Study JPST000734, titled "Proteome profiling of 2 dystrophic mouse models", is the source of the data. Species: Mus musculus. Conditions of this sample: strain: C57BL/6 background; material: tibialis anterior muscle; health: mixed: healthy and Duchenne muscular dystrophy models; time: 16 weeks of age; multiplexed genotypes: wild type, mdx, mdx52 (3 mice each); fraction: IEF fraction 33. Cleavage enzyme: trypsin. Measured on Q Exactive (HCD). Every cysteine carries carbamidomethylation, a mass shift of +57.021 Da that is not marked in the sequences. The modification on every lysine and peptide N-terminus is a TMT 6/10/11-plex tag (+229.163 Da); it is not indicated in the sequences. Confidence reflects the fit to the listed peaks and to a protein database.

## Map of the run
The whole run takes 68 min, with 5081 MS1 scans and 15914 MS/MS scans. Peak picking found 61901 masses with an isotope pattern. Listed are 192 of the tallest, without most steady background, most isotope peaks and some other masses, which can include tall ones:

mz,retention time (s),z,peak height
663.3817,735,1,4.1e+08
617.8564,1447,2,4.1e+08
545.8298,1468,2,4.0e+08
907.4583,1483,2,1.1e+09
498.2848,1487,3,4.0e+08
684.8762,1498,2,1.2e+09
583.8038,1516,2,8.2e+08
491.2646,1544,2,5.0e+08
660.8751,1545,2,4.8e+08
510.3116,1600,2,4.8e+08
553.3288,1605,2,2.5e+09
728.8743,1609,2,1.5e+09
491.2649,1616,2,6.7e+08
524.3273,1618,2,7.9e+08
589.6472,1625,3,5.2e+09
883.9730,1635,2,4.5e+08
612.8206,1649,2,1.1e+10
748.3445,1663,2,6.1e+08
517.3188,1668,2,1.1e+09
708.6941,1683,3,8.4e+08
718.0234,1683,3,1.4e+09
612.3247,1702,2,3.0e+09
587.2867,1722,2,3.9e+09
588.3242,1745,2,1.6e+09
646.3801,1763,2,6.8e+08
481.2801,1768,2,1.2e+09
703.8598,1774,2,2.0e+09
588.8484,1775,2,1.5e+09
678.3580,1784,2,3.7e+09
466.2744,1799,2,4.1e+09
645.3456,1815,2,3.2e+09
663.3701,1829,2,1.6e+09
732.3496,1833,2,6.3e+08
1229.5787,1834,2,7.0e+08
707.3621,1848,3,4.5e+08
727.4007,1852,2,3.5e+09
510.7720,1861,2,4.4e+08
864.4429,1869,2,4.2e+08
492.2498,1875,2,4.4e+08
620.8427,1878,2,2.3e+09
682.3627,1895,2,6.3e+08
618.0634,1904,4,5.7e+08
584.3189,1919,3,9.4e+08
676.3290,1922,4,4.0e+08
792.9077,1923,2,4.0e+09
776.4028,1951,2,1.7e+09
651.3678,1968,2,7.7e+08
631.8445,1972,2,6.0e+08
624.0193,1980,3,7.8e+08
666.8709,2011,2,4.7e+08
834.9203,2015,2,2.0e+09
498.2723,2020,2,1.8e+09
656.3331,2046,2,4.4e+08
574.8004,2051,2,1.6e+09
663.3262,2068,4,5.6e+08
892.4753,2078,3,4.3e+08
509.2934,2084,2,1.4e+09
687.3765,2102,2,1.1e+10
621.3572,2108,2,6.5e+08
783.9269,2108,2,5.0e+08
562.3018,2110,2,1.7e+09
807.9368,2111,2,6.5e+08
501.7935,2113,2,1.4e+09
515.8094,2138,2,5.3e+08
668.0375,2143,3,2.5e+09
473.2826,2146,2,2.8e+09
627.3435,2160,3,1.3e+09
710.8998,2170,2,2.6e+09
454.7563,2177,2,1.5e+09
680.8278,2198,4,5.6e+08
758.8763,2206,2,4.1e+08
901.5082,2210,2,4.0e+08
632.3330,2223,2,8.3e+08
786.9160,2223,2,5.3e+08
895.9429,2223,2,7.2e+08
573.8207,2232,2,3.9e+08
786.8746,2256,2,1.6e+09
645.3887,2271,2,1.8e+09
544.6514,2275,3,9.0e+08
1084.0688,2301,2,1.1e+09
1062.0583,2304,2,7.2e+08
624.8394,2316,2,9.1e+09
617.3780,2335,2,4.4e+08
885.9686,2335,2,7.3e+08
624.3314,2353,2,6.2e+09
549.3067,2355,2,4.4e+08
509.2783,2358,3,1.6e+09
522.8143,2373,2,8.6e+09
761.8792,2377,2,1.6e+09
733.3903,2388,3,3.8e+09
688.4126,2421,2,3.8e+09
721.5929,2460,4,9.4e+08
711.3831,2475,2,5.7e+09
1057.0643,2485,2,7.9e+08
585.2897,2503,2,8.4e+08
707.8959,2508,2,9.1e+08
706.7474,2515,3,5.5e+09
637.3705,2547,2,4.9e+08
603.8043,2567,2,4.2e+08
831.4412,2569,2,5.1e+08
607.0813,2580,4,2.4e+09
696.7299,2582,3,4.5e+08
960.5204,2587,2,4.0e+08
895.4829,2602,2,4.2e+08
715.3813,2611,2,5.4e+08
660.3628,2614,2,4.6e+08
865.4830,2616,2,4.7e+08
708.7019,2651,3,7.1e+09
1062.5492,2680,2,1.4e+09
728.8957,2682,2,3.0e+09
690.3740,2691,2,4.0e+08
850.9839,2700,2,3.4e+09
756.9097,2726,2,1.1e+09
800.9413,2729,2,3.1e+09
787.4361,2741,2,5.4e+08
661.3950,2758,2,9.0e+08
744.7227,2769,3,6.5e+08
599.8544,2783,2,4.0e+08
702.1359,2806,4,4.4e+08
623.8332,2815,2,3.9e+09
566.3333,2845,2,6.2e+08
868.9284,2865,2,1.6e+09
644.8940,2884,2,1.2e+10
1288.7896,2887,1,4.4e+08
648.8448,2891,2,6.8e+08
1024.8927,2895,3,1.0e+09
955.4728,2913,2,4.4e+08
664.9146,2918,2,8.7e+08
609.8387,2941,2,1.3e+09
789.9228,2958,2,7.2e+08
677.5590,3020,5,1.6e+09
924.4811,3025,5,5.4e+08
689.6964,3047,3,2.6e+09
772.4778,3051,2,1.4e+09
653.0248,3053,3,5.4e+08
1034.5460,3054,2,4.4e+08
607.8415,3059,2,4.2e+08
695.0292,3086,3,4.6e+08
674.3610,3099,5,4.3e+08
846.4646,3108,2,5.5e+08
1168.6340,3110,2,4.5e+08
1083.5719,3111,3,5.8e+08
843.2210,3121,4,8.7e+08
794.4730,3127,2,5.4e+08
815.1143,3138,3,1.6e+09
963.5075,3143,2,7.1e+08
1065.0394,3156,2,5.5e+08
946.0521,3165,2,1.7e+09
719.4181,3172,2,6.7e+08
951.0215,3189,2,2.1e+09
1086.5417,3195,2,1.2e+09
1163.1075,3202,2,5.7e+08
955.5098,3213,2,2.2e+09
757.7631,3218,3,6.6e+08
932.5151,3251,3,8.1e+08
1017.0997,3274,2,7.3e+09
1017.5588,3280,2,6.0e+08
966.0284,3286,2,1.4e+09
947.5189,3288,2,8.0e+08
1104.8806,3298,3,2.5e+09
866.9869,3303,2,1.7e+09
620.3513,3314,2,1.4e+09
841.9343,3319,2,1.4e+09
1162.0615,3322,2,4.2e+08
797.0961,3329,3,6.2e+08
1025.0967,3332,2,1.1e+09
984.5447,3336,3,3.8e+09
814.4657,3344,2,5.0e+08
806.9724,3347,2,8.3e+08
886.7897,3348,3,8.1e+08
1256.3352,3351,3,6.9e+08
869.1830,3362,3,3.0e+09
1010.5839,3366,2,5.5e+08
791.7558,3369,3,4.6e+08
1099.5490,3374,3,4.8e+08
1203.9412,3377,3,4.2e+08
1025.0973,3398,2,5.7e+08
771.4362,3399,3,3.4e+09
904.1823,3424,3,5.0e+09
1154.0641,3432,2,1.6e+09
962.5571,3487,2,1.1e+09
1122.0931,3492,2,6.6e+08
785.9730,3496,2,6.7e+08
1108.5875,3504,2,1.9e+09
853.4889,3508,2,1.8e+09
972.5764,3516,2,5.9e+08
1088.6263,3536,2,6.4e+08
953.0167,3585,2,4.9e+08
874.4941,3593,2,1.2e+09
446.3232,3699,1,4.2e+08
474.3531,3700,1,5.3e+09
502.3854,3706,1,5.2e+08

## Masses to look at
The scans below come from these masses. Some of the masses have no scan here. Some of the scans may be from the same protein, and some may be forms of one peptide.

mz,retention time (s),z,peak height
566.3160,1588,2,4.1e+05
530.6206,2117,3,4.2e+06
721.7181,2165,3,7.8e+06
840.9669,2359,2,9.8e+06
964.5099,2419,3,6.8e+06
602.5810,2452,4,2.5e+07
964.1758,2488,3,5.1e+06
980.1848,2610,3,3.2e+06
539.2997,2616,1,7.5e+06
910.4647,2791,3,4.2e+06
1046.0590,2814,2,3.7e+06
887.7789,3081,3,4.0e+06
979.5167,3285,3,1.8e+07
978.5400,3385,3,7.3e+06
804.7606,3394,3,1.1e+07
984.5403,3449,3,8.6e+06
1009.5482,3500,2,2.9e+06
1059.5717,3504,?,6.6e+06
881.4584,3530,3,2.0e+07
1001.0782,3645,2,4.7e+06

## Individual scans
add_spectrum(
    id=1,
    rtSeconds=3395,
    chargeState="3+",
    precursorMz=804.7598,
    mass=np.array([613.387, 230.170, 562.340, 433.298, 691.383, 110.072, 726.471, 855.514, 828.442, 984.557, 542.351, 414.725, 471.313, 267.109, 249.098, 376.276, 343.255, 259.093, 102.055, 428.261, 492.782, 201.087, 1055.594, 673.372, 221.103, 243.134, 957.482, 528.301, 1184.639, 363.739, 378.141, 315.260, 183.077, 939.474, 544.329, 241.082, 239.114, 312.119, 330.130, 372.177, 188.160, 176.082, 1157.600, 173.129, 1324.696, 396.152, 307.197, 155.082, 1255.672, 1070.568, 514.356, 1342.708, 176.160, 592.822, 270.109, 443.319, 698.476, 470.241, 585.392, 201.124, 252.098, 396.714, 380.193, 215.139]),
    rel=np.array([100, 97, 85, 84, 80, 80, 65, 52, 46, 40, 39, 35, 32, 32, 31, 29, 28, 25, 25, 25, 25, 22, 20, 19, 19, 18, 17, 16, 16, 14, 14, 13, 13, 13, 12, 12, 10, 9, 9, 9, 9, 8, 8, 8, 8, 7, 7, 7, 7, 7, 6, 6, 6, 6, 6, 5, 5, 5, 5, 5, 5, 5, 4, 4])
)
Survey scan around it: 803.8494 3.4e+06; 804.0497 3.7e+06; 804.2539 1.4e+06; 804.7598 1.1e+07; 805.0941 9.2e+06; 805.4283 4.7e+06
Explained peaks: 102.055: imm E, 110.072: imm H, 173.129: int. SL-CO, 183.077: int. EA-H2O, 201.087: int. EA, 201.124: int. SL, 215.139: int. LE-CO, 230.170: whole tag, 239.114: int. EH-CO, 241.082: int. EE-H2O, 243.134: int. LE, 249.098: int. EH-H2O, 259.093: int. EE, 267.109: int. EH, 312.119: int. EEA-H2O, 315.260: a1+, 330.130: int. EEA, 343.255: b1+, 372.177: int. LEE, 376.276: y1+, 378.141: int. EHE-H2O, 380.193: int. LEH, 396.152: int. EHE, 414.725: y5++, 433.298: y2+, 443.319: a2+, 470.241: y6-H2O++, 471.313: b2+, 514.356: a3+, 542.351: b3+, 544.329: y3-H2O+, 562.340: y3+, 585.392: a4+, 613.387: b4+, 673.372: y4-H2O+, 691.383: y4+, 698.476: a5+, 726.471: b5+, 828.442: y5+, 855.514: b6+, 939.474: y6-H2O+, 957.482: y6+, 984.557: b7+, 1055.594: b8+, 1070.568: y7+, 1157.600: y8+, 1184.639: b9+, 1255.672: b10+, 1324.696: b11-H2O+, 1342.708: b11+
Rank 1: LQAALEEAEASLEHEEGK (confidence 0.50) / IQAALEEAEASLEHEEGK (confidence 0.50)

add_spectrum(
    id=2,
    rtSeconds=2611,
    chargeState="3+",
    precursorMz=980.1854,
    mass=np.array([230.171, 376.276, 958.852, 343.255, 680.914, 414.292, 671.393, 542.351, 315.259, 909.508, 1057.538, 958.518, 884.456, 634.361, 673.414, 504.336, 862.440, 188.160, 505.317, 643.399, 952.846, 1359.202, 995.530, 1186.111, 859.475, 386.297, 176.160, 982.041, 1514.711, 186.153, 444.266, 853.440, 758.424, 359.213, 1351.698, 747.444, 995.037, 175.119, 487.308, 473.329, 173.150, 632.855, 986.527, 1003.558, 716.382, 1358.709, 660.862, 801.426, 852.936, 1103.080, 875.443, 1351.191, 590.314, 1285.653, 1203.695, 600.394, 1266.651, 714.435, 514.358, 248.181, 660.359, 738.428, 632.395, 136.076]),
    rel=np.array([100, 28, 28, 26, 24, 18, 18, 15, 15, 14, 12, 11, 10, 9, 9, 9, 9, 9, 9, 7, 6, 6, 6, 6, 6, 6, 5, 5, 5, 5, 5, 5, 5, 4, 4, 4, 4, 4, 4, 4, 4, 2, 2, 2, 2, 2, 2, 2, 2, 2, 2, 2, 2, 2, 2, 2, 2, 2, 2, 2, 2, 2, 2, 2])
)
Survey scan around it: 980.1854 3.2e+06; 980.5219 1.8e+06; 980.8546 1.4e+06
Explained peaks: nothing assigned
Rank 1: unassigned

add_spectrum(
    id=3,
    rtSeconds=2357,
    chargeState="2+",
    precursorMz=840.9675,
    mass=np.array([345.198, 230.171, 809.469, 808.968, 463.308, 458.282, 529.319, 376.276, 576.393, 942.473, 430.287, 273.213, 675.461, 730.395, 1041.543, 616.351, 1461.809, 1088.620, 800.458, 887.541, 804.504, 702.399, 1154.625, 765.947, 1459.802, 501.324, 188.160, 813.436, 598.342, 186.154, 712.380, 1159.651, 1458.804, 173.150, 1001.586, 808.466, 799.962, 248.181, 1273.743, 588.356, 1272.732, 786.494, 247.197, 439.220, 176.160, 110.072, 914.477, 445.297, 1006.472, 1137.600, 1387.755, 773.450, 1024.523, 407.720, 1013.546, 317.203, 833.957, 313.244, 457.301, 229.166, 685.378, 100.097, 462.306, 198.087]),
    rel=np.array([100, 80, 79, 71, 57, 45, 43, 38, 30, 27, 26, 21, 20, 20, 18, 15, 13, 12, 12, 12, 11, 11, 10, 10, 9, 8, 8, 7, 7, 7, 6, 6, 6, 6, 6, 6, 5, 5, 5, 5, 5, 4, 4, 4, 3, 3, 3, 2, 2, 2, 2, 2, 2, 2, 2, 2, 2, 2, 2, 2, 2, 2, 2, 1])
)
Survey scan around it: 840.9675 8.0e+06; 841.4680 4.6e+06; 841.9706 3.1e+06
Explained peaks: 230.171: whole tag, 317.203: a1+, 345.198: b1+, 376.276: y1+, 430.287: a2+, 445.297: y2-H2O+, 458.282: b2+, 463.308: y2+, 501.324: a3+, 529.319: b3+, 576.393: y3+, 588.356: a4+, 598.342: b4-H2O+, 616.351: b4+, 675.461: y4+, 702.399: a5+, 712.380: b5-H2O+, 730.395: b5+, 786.494: y5-H2O+, 804.504: y5+, 808.968: prec-CH4SO++, 809.469: prec-CH4SO++ iso1, 813.436: b6-CH4SO+, 887.541: y6-CH4SO+, 942.473: b7-CH4SO+, 1001.586: y7-CH4SO+, 1006.472: b7+, 1041.543: b8-CH4SO+, 1088.620: y8-CH4SO+, 1154.625: b9-CH4SO+, 1159.651: y9-CH4SO+, 1272.732: y10-CH4SO+, 1273.743: y10-CH4SO+ iso1
Rank 1: DLASNM(ox)EVISK (confidence 0.99)

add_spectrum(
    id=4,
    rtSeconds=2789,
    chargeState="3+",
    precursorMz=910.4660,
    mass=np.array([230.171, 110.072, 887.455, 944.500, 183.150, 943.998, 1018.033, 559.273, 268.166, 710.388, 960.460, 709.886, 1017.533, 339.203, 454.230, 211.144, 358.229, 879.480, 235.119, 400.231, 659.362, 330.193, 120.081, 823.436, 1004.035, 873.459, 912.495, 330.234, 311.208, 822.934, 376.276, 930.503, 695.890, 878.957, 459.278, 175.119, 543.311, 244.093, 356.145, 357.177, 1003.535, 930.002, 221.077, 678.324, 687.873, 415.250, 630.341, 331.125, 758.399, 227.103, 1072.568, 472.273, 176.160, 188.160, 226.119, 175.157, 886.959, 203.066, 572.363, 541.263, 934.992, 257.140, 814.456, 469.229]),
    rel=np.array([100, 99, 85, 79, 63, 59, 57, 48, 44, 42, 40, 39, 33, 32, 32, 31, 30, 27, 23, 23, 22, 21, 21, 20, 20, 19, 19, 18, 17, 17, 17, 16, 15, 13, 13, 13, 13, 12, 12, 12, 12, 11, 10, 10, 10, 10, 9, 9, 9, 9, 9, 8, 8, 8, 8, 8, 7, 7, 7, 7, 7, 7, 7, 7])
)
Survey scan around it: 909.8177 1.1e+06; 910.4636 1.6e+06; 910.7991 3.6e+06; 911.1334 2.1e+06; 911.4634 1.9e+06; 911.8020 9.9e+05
Explained peaks: 110.072: imm H, 120.081: imm F, 183.150: int. PL-CO, 203.066: y2-H2O+, 211.144: int. PL, 221.077: y2+, 227.103: int. PE, 230.171: whole tag, 235.119: int. HP, 244.093: int. GAD, 268.166: int. PLG, 330.234: a1+, 331.125: y4-H2O+, 339.203: int. PLGA, 356.145: int. PEE, 357.177: int. LGAD, 358.229: b1+, 415.250: b2+, 454.230: int. PLGAD, 469.229: int. PEEL, 472.273: b3+, 541.263: y6-H2O+, 543.311: b4+, 559.273: y6+, 630.341: b5+, 659.362: b9++, 678.324: y7-H2O+, 709.886: b10++, 710.388: b10++ iso1, 758.399: b6+, 822.934: b12++, 823.436: b12++ iso1, 887.455: b13++, 934.992: b14-H2O++, 943.998: b14++, 944.500: b14++ iso1, 960.460: b8+, 1017.533: b15++, 1018.033: b15++ iso1
Rank 1: QGGASQSDKTPEELFHPLGADS (confidence 0.99)

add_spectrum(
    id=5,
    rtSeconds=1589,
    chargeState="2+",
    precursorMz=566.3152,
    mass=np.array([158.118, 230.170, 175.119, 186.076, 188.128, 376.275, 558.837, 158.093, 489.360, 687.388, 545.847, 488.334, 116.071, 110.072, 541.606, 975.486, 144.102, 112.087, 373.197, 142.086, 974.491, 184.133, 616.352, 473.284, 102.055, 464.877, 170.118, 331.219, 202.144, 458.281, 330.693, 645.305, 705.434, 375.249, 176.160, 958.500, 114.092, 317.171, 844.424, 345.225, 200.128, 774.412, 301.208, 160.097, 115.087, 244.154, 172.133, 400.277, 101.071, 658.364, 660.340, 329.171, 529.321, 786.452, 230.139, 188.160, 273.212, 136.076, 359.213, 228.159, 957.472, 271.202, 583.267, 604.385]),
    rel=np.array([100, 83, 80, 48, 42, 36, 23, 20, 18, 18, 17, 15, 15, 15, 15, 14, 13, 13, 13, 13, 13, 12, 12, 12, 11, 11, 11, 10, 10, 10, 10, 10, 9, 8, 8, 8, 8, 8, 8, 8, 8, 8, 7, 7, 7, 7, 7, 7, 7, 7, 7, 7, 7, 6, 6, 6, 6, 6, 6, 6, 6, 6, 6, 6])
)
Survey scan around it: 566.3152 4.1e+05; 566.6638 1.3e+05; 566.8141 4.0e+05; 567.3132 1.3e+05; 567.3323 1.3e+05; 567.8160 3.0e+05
Explained peaks: 102.055: imm E, 112.087: imm R-NH3, 158.093: y1-NH3+, 175.119: y1+, 230.170: whole tag, 273.212: a1+, 301.208: b1+, 345.225: y3+, 400.277: b2+, 529.321: b3+, 658.364: b4+, 844.424: b6+
Rank 1: AVEEEGLR (confidence 0.98)

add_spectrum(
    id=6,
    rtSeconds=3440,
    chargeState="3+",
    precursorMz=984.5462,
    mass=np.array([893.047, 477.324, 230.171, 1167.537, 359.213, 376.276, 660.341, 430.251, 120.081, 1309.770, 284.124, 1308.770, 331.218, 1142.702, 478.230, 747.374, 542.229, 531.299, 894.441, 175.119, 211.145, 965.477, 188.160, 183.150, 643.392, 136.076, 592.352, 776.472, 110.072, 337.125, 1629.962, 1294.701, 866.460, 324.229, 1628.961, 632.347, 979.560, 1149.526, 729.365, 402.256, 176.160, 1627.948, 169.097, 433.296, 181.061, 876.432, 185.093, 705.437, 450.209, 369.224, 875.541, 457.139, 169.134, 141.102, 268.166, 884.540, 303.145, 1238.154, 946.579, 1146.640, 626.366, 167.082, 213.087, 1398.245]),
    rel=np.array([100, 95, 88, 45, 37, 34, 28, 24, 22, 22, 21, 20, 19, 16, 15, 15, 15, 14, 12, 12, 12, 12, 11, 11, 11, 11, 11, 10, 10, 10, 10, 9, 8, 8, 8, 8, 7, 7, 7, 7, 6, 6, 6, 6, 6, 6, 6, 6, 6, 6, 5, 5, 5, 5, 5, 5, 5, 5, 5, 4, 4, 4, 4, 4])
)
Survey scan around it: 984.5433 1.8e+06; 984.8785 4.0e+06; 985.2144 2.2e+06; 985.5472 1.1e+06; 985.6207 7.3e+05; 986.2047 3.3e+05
Explained peaks: 120.081: imm F, 136.076: imm Y, 183.150: int. PI-CO, 185.093: int. DP-CO, 211.145: int. PI, 213.087: int. DP, 230.171: whole tag, 268.166: int. PVA, 324.229: int. PIL, 331.218: a1+, 359.213: b1+, 376.276: y1+, 402.256: a2+, 430.251: b2+, 477.324: y2+, 531.299: b3+, 592.352: y3+, 632.347: a4+, 643.392: int. PILYR, 660.341: b4+, 705.437: y4+, 729.365: b5-H2O+, 747.374: b5+, 776.472: y5+, 875.541: y6+, 876.432: b6-H2O+, 884.540: y14-NH3++, 893.047: y14++, 894.441: b6+, 946.579: y7+, 965.477: b7+, 1142.702: y9+, 1146.640: y19++, 1149.526: b9-H2O+, 1167.537: b9+, 1238.154: b21++
Rank 1: EATESFASDPILYRPVAVALDTK (confidence 0.99)

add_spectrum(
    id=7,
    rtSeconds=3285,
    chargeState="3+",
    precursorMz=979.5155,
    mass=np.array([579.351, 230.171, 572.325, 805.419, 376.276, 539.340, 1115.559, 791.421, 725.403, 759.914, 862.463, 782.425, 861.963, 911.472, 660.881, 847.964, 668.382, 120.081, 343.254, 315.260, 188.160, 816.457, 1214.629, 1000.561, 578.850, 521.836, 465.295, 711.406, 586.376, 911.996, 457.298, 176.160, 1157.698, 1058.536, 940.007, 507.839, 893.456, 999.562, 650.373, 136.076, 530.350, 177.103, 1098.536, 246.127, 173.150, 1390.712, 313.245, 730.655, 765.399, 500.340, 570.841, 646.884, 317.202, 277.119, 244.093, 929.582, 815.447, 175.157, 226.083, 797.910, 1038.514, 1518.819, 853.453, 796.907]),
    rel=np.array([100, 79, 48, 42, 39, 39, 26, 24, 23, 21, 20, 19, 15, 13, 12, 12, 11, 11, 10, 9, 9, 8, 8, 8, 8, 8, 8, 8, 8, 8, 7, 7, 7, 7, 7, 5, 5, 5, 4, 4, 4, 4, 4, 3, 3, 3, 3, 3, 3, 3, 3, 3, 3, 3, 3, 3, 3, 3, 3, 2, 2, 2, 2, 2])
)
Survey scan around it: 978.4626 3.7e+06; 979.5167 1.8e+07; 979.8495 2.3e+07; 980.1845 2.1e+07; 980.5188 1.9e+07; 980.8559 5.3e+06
Explained peaks: 120.081: imm F, 136.076: imm Y, 226.083: int. EN-H2O, 230.171: whole tag, 244.093: int. EN, 277.119: int. FE, 315.260: a1+, 343.254: b1+, 376.276: y1+, 457.298: b2+, 465.295: b4++, 521.836: b5++, 539.340: y2+, 570.841: b6-NH3++, 572.325: b3+, 579.351: b6++, 586.376: int. DKL, 650.373: y3-H2O+, 660.881: b7++, 668.382: y3+, 725.403: b8++, 765.399: y4-NH3+, 782.425: y4+, 796.907: b9-NH3++, 805.419: b9++, 853.453: b10-NH3++, 861.963: b10++, 862.463: b10++ iso1, 893.456: y5-H2O+, 911.472: y5+, 929.582: b4+, 940.007: b12++, 1058.536: y6+, 1098.536: y7-NH3+, 1115.559: y7+, 1157.698: b6+, 1214.629: y8+
Rank 1: LNDKLDYECLVGFENEYK (confidence 0.99)

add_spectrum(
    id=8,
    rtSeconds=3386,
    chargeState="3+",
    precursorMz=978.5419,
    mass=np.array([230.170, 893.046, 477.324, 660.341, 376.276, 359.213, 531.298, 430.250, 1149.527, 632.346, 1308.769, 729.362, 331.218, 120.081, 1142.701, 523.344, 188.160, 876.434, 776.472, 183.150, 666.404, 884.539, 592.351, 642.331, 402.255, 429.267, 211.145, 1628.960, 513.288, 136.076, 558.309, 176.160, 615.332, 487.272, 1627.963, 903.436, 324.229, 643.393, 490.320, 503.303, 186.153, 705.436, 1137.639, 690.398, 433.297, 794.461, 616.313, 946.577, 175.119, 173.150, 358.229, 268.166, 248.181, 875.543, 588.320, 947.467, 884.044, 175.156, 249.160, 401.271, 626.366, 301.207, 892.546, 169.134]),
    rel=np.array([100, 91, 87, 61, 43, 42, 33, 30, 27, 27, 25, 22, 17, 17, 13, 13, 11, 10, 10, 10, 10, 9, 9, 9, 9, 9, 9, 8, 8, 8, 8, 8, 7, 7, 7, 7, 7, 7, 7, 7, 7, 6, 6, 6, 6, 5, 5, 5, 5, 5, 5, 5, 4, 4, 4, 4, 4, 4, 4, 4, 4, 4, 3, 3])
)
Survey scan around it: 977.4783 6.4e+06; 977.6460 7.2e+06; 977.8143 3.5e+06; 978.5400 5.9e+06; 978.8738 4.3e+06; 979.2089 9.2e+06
Explained peaks: 120.081: imm F, 136.076: imm Y, 183.150: int. PI-CO, 211.145: int. PI, 230.170: whole tag, 268.166: int. PVA, 324.229: int. PIL, 331.218: a1+, 359.213: b1+, 376.276: y1+, 402.255: a2+, 429.267: y6-H2O++, 430.250: b2+, 477.324: y2+, 503.303: a3+, 513.288: b3-H2O+, 531.298: b3+, 592.351: y3+, 632.346: a4+, 642.331: b4-H2O+, 643.393: int. PILYR, 660.341: b4+, 705.436: y4+, 729.362: b5-H2O+, 776.472: y5+, 875.543: y6+, 876.434: b6-H2O+, 884.044: y14-H2O++, 884.539: y14-NH3++, 893.046: y14++, 946.577: y7+, 947.467: b7-H2O+, 1137.639: y19++, 1142.701: y9+, 1149.527: b9+
Rank 1: EATESFASD(-h2o)PILYRPVAVALDTK (confidence 0.50) / EATES(-h2o)FASDPILYRPVAVALDTK (confidence 0.30) / EATESFAS(-h2o)DPILYRPVAVALDTK (confidence 0.10)

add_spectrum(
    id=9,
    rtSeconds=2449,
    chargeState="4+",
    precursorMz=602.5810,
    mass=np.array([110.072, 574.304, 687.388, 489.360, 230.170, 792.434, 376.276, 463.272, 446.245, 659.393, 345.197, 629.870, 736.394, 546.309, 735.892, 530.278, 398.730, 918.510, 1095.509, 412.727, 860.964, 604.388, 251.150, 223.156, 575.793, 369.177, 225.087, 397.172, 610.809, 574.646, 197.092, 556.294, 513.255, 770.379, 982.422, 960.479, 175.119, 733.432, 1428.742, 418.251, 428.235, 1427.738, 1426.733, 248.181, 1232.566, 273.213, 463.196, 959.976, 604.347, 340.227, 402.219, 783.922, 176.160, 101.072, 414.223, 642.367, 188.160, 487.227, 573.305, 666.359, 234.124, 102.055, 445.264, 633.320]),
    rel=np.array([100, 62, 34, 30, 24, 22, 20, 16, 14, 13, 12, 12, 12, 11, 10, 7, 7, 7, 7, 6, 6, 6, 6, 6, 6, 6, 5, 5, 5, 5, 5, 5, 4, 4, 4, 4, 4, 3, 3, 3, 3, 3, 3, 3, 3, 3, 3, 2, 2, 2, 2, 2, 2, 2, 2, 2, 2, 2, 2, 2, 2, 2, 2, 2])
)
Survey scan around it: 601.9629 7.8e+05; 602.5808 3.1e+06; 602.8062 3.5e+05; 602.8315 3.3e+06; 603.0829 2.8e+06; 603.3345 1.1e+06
Explained peaks: 101.072: imm Q, 102.055: imm E, 110.072: imm H, 223.156: int. LH-CO, 230.170: whole tag, 251.150: int. LH, 345.197: b1+, 376.276: y1+, 397.172: int. LDD(-h2o)A, 412.727: b5++, 418.251: a2+, 428.235: b2-H2O+, 446.245: b2+, 463.196: int. HLDD(-h2o), 489.360: y2+, 546.309: a3+, 556.294: b3-H2O+, 574.304: b3+, 604.388: y3+, 610.809: b9++, 629.870: y9++, 659.393: a4+, 687.388: b4+, 733.432: y4+, 735.892: y11++, 736.394: b11-H2O++, 783.922: y12-NH3++, 792.434: y12++, 860.964: y13++, 918.510: y6+, 959.976: b15++, 960.479: b15++ iso1
Rank 1: DTQLHLDD(-h2o)ALRGQEDLK (confidence 0.45) / DTQLHLD(-h2o)DALRGQEDLK (confidence 0.45)

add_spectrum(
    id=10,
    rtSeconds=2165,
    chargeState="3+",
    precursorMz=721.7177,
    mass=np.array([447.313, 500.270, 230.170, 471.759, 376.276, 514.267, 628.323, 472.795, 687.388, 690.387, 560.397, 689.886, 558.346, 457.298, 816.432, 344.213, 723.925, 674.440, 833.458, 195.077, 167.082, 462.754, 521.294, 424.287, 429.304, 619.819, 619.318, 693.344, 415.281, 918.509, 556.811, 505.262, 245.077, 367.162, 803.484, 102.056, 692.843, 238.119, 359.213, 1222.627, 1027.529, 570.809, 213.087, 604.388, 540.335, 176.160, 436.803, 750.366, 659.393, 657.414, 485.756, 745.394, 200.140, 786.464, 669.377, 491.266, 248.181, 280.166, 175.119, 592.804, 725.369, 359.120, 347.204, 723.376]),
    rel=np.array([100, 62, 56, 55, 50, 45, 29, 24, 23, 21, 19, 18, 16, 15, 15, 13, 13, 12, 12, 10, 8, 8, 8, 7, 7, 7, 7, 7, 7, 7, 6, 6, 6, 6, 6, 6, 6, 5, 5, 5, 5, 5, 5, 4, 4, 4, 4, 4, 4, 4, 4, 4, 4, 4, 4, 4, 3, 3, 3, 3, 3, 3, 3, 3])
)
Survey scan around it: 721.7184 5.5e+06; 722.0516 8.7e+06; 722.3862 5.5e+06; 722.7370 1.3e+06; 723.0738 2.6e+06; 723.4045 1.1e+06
Explained peaks: nothing assigned
Rank 1: no confident match

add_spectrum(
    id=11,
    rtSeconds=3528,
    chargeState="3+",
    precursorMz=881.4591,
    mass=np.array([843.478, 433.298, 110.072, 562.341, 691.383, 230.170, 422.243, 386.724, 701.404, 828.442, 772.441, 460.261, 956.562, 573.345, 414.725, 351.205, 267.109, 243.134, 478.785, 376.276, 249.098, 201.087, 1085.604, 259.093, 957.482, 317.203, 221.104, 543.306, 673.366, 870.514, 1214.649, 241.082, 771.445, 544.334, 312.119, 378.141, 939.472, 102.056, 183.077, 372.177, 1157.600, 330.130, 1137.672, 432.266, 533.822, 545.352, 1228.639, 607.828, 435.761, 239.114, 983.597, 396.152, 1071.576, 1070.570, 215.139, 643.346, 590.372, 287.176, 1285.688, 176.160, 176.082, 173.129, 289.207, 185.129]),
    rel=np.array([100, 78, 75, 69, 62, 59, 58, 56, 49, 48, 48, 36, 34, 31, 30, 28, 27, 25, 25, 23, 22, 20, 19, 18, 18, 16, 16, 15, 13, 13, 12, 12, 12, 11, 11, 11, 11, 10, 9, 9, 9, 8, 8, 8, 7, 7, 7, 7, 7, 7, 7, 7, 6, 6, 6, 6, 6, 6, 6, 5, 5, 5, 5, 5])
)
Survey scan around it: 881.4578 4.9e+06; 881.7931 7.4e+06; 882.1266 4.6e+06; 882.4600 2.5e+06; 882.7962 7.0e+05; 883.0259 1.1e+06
Explained peaks: 102.056: imm E, 110.072: imm H, 183.077: int. EA-H2O, 185.129: int. AL, 201.087: int. EA, 215.139: int. LE-CO, 230.170: whole tag, 239.114: int. EH-CO, 241.082: int. EE-H2O, 243.134: int. LE, 249.098: int. EH-H2O, 259.093: int. EE, 267.109: int. EH, 289.207: a1+, 312.119: int. EEA-H2O, 317.203: b1+, 330.130: int. EEA, 372.177: int. LEE, 376.276: y1+, 378.141: int. EHE-H2O, 396.152: int. EHE, 414.725: y5++, 432.266: a2+, 433.298: y2+, 460.261: b2+, 544.334: y3-H2O+, 545.352: a3+, 562.341: y3+, 573.345: b3+, 673.366: y4-H2O+, 691.383: y4+, 701.404: b4+, 772.441: b5+, 828.442: y5+, 843.478: b6+, 939.472: y6-H2O+, 956.562: b7+, 957.482: y6+, 1070.570: y7+, 1071.576: y7+ iso1, 1085.604: b8+, 1157.600: y8+, 1214.649: b9+, 1228.639: y9+, 1285.688: b10+
Rank 1: SE(me)LQAALEEAEASLEHEEGK (confidence 0.90)

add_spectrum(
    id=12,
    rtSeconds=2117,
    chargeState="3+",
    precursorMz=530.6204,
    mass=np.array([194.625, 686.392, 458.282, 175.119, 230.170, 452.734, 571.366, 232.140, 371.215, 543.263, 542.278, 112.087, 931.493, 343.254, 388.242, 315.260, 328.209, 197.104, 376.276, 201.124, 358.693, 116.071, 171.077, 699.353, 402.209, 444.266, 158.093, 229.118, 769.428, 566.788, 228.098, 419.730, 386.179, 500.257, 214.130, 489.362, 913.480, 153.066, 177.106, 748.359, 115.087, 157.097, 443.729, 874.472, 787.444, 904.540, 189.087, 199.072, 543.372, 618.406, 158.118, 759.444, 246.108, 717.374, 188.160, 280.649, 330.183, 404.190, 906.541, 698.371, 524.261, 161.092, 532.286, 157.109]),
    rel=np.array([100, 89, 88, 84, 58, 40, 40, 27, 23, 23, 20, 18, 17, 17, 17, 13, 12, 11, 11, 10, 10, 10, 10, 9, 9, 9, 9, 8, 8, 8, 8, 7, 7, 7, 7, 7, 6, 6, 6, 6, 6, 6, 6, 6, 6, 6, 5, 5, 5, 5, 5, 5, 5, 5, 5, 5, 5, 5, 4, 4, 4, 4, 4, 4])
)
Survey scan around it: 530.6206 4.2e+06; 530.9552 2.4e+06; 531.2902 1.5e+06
Explained peaks: 112.087: imm R-NH3, 157.097: int. GV, 157.109: y1-H2O+, 158.093: y1-NH3+, 161.092: int. TS-CO, 171.077: int. TS-H2O, 175.119: y1+, 189.087: int. TS, 194.625: y3++, 201.124: int. DL-CO, 214.130: int. GR, 228.098: int. TSG-H2O, 229.118: int. DL, 230.170: whole tag, 246.108: int. TSG, 280.649: y5++, 315.260: a1+, 330.183: y6++, 343.254: b1+, 358.693: y7++, 371.215: y3-NH3+, 386.179: int. GDGR, 388.242: y3+, 402.209: y8++, 443.729: y9-H2O++, 452.734: y9++, 458.282: b2+, 542.278: y5-H2O+, 543.263: y5-NH3+, 543.372: a3+, 566.788: y11++, 571.366: b3+, 686.392: b4+, 698.371: y7-H2O+, 699.353: y7-NH3+, 759.444: a5+, 769.428: b5-H2O+, 787.444: b5+, 874.472: b6+, 913.480: b7-H2O+, 931.493: b7+
Rank 1: LDLDTSGVGDGRR (confidence 0.99)

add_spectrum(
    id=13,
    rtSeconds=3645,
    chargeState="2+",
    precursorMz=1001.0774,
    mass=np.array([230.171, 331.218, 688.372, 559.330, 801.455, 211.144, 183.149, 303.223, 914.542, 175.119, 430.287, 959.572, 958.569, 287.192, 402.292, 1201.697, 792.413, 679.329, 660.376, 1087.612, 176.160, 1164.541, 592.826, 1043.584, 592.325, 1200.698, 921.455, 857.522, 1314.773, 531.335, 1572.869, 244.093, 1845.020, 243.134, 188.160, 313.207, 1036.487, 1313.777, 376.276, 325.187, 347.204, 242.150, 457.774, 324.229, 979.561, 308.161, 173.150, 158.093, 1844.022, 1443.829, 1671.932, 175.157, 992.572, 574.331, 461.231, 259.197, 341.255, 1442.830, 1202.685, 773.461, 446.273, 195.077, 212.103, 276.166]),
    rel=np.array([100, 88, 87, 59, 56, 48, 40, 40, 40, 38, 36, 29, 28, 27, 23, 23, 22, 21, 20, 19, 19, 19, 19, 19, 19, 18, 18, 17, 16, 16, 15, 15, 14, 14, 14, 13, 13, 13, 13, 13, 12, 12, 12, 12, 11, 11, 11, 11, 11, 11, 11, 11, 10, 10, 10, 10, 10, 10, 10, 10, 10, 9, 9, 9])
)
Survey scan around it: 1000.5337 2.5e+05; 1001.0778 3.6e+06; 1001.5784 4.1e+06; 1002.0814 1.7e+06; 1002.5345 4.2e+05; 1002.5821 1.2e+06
Explained peaks: 158.093: y1-NH3+, 175.119: y1+, 230.171: whole tag, 242.150: int. IQ, 243.134: int. EL, 276.166: y2+, 303.223: a1+, 331.218: b1+, 347.204: y3+, 402.292: a2+, 430.287: b2+, 446.273: y4+, 531.335: a3+, 559.330: b3+, 574.331: y5+, 660.376: a4+, 688.372: b4+, 773.461: a5+, 801.455: b5+, 857.522: y8+, 914.542: b6+, 958.569: y9+, 959.572: y9+ iso1, 992.572: prec-NH3++, 1043.584: b7+, 1087.612: y10+, 1200.698: y11+, 1201.697: y11+ iso1, 1313.777: y12+, 1314.773: y12+ iso1, 1442.830: y13+, 1443.829: y13+ iso1
Rank 1: TVEELLETGLIQVATR (confidence 0.99)

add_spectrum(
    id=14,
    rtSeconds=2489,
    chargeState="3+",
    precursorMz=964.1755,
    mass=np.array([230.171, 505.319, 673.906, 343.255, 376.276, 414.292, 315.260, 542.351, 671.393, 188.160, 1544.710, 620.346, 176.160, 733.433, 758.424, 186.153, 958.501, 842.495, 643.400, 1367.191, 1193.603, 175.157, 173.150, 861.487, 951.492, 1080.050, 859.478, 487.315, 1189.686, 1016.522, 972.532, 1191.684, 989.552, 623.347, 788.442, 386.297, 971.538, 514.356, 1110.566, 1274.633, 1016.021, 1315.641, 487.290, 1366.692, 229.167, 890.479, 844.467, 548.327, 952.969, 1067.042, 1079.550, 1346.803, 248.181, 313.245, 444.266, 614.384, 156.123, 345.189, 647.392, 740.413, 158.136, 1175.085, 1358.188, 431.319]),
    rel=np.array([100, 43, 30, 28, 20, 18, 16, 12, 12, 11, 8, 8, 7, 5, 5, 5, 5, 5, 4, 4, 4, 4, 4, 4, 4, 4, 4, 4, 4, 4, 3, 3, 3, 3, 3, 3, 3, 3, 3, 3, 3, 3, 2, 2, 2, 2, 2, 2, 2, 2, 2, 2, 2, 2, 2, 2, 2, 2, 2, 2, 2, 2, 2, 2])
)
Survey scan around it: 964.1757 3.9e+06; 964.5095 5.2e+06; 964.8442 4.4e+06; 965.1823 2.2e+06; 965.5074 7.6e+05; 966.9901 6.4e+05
Explained peaks: 230.171: whole tag, 315.260: a1+, 343.255: b1+, 376.276: y1+, 386.297: a2+, 414.292: b2+, 505.319: y2+, 514.356: a3+, 542.351: b3+, 614.384: int. KQQ, 620.346: y3+, 643.400: a4+, 671.393: b4+, 673.906: y7++, 733.433: y4+, 740.413: b5-H2O+, 758.424: b5+, 788.442: y9++, 844.467: y5-NH3+, 859.478: b6+, 861.487: y5+, 951.492: b13++, 958.501: prec-NH3+++, 971.538: y6-H2O+, 989.552: y6+, 1016.522: y13++, 1067.042: y14++, 1079.550: b15++, 1080.050: b15++ iso1, 1110.566: y15++, 1175.085: y16++, 1193.603: b17++, 1274.633: y18++, 1315.641: b10+, 1346.803: y7+, 1544.710: b12+
Rank 1: LAQESTMD(-h2o)VENDKQQLDEK (confidence 0.70) / LAQESTMDVE(-h2o)NDKQQLDEK (confidence 0.10)

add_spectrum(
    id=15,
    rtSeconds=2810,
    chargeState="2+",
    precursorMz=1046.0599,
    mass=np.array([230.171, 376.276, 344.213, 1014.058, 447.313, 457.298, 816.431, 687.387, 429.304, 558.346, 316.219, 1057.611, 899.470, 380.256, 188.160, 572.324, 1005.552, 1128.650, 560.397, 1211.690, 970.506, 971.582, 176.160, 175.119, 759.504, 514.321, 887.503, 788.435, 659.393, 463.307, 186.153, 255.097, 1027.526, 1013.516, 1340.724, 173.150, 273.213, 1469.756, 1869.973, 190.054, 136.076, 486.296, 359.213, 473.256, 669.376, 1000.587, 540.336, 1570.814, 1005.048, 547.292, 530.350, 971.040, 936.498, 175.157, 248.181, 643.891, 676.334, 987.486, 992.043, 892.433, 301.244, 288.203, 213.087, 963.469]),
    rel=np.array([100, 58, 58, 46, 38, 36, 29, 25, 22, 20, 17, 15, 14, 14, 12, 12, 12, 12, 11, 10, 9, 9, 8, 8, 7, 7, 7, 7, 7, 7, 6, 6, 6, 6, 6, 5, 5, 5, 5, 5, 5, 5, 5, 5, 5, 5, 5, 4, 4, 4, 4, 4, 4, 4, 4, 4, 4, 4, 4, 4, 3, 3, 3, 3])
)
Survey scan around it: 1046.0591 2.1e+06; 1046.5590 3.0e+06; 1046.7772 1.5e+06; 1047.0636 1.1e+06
Explained peaks: 230.171: whole tag, 316.219: a1+, 344.213: b1+, 376.276: y1+, 429.304: a2+, 447.313: y2+, 457.298: b2+, 530.350: a3+, 540.336: b3-H2O+, 558.346: b3+, 560.397: y3+, 659.393: a4+, 669.376: b4-H2O+, 687.387: b4+, 788.435: a5+, 816.431: b5+, 887.503: y6+, 899.470: b6-CH4SO+, 963.469: b6+, 970.506: b7-CH4SO+, 1000.587: y7+, 1014.058: prec-CH4SO++, 1027.526: b8-CH4SO+, 1057.611: y8+, 1128.650: y9+, 1211.690: y10-CH4SO+, 1340.724: y11-CH4SO+, 1570.814: y13-CH4SO+
Rank 1: NLTEEM(ox)AGLD(-h2o)ETIAK (confidence 0.70) / NLTEEM(ox)AGLDE(-h2o)TIAK (confidence 0.10) / NLTEEM(ox)AGLDET(-h2o)IAK (confidence 0.10)

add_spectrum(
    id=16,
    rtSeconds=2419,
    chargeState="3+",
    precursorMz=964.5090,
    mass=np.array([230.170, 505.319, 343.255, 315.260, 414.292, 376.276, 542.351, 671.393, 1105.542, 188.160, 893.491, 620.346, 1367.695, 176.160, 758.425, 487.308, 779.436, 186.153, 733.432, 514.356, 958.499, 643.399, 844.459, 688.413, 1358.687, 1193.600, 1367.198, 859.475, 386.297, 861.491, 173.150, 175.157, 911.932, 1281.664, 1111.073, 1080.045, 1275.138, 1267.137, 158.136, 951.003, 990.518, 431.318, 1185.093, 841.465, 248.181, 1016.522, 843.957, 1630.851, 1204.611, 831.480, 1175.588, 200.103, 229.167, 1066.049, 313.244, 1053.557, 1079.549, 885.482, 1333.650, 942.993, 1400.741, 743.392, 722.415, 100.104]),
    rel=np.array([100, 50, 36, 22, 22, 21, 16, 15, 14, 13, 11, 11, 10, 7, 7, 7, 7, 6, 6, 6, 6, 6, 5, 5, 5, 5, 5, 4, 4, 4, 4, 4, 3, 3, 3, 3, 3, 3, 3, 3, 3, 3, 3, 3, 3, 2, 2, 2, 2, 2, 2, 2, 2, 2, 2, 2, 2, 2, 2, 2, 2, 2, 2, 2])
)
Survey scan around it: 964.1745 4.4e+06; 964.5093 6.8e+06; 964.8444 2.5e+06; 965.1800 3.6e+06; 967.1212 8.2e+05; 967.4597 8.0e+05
Explained peaks: 200.103: int. AQ, 230.170: whole tag, 315.260: a1+, 343.255: b1+, 376.276: y1+, 386.297: a2+, 414.292: b2+, 487.308: y2-H2O+, 505.319: y2+, 514.356: a3+, 542.351: b3+, 620.346: y3+, 643.399: a4+, 671.393: b4+, 722.415: y8-H2O++, 733.432: y4+, 758.425: b5+, 831.480: a6+, 841.465: b6-H2O+, 859.475: b6+, 861.491: y5+, 958.499: prec-H2O+++, 990.518: b7+, 1080.045: b15++, 1105.542: b8+, 1175.588: y16++, 1185.093: b17-H2O++, 1204.611: b9+, 1275.138: y18++, 1333.650: b10+
Rank 1: LAQESTMDVEN(-nh3)DKQQLDEK (confidence 0.20) / LAQESTMDVENDKQ(-nh3)QLDEK (confidence 0.15)

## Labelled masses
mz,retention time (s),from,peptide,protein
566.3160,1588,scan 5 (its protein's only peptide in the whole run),AVEEEGLR,Rasa3 (rests on one peptide)
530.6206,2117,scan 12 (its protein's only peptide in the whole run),LDLDTSGVGDGRR,Siglec1 (rests on one peptide)
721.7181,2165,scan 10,unassigned,-
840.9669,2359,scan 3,DLASNM(ox)EVISK,Myh1
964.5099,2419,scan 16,LAQESTMDVEN(-nh3)DKQQLDEK (only a guess),"Myh1, if the peptide is right"
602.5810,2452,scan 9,DTQLHLDD(-h2o)ALRGQEDLK (site uncertain),Myh1 (or a close relative)
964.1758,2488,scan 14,LAQESTMD(-h2o)VENDKQQLDEK (uncertain),"Myh1, if the peptide is right"
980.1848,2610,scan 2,unassigned,-
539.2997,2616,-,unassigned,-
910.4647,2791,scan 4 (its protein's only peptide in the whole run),QGGASQSDKTPEELFHPLGADS,Slc2a1 (rests on one peptide)
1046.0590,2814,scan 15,NLTEEM(ox)AGLD(-h2o)ETIAK (site uncertain),Myh1 (or a close relative)
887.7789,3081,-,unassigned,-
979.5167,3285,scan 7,LNDKLDYECLVGFENEYK,Cfh
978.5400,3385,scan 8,EATESFASD(-h2o)PILYRPVAVALDTK (site uncertain),Pkm
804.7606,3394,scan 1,LQAALEEAEASLEHEEGK (I or L uncertain),Myh1 (or a close relative)
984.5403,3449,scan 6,EATESFASDPILYRPVAVALDTK,Pkm
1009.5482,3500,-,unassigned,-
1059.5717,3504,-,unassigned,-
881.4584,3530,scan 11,SE(me)LQAALEEAEASLEHEEGK,Myh1
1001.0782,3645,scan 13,TVEELLETGLIQVATR,Ktn1

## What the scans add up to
- Scans 1, 3, 9, 11 and 15: 5 peptides of Myosin-1 (Myh1, Q5SX40). These scans cover residues 984-998, 1237-1247, 1545-1564 and 1659-1675 of its 1942 residues. 3 of the peptides could also come from a close relative. Scans 14 and 16 may belong here too.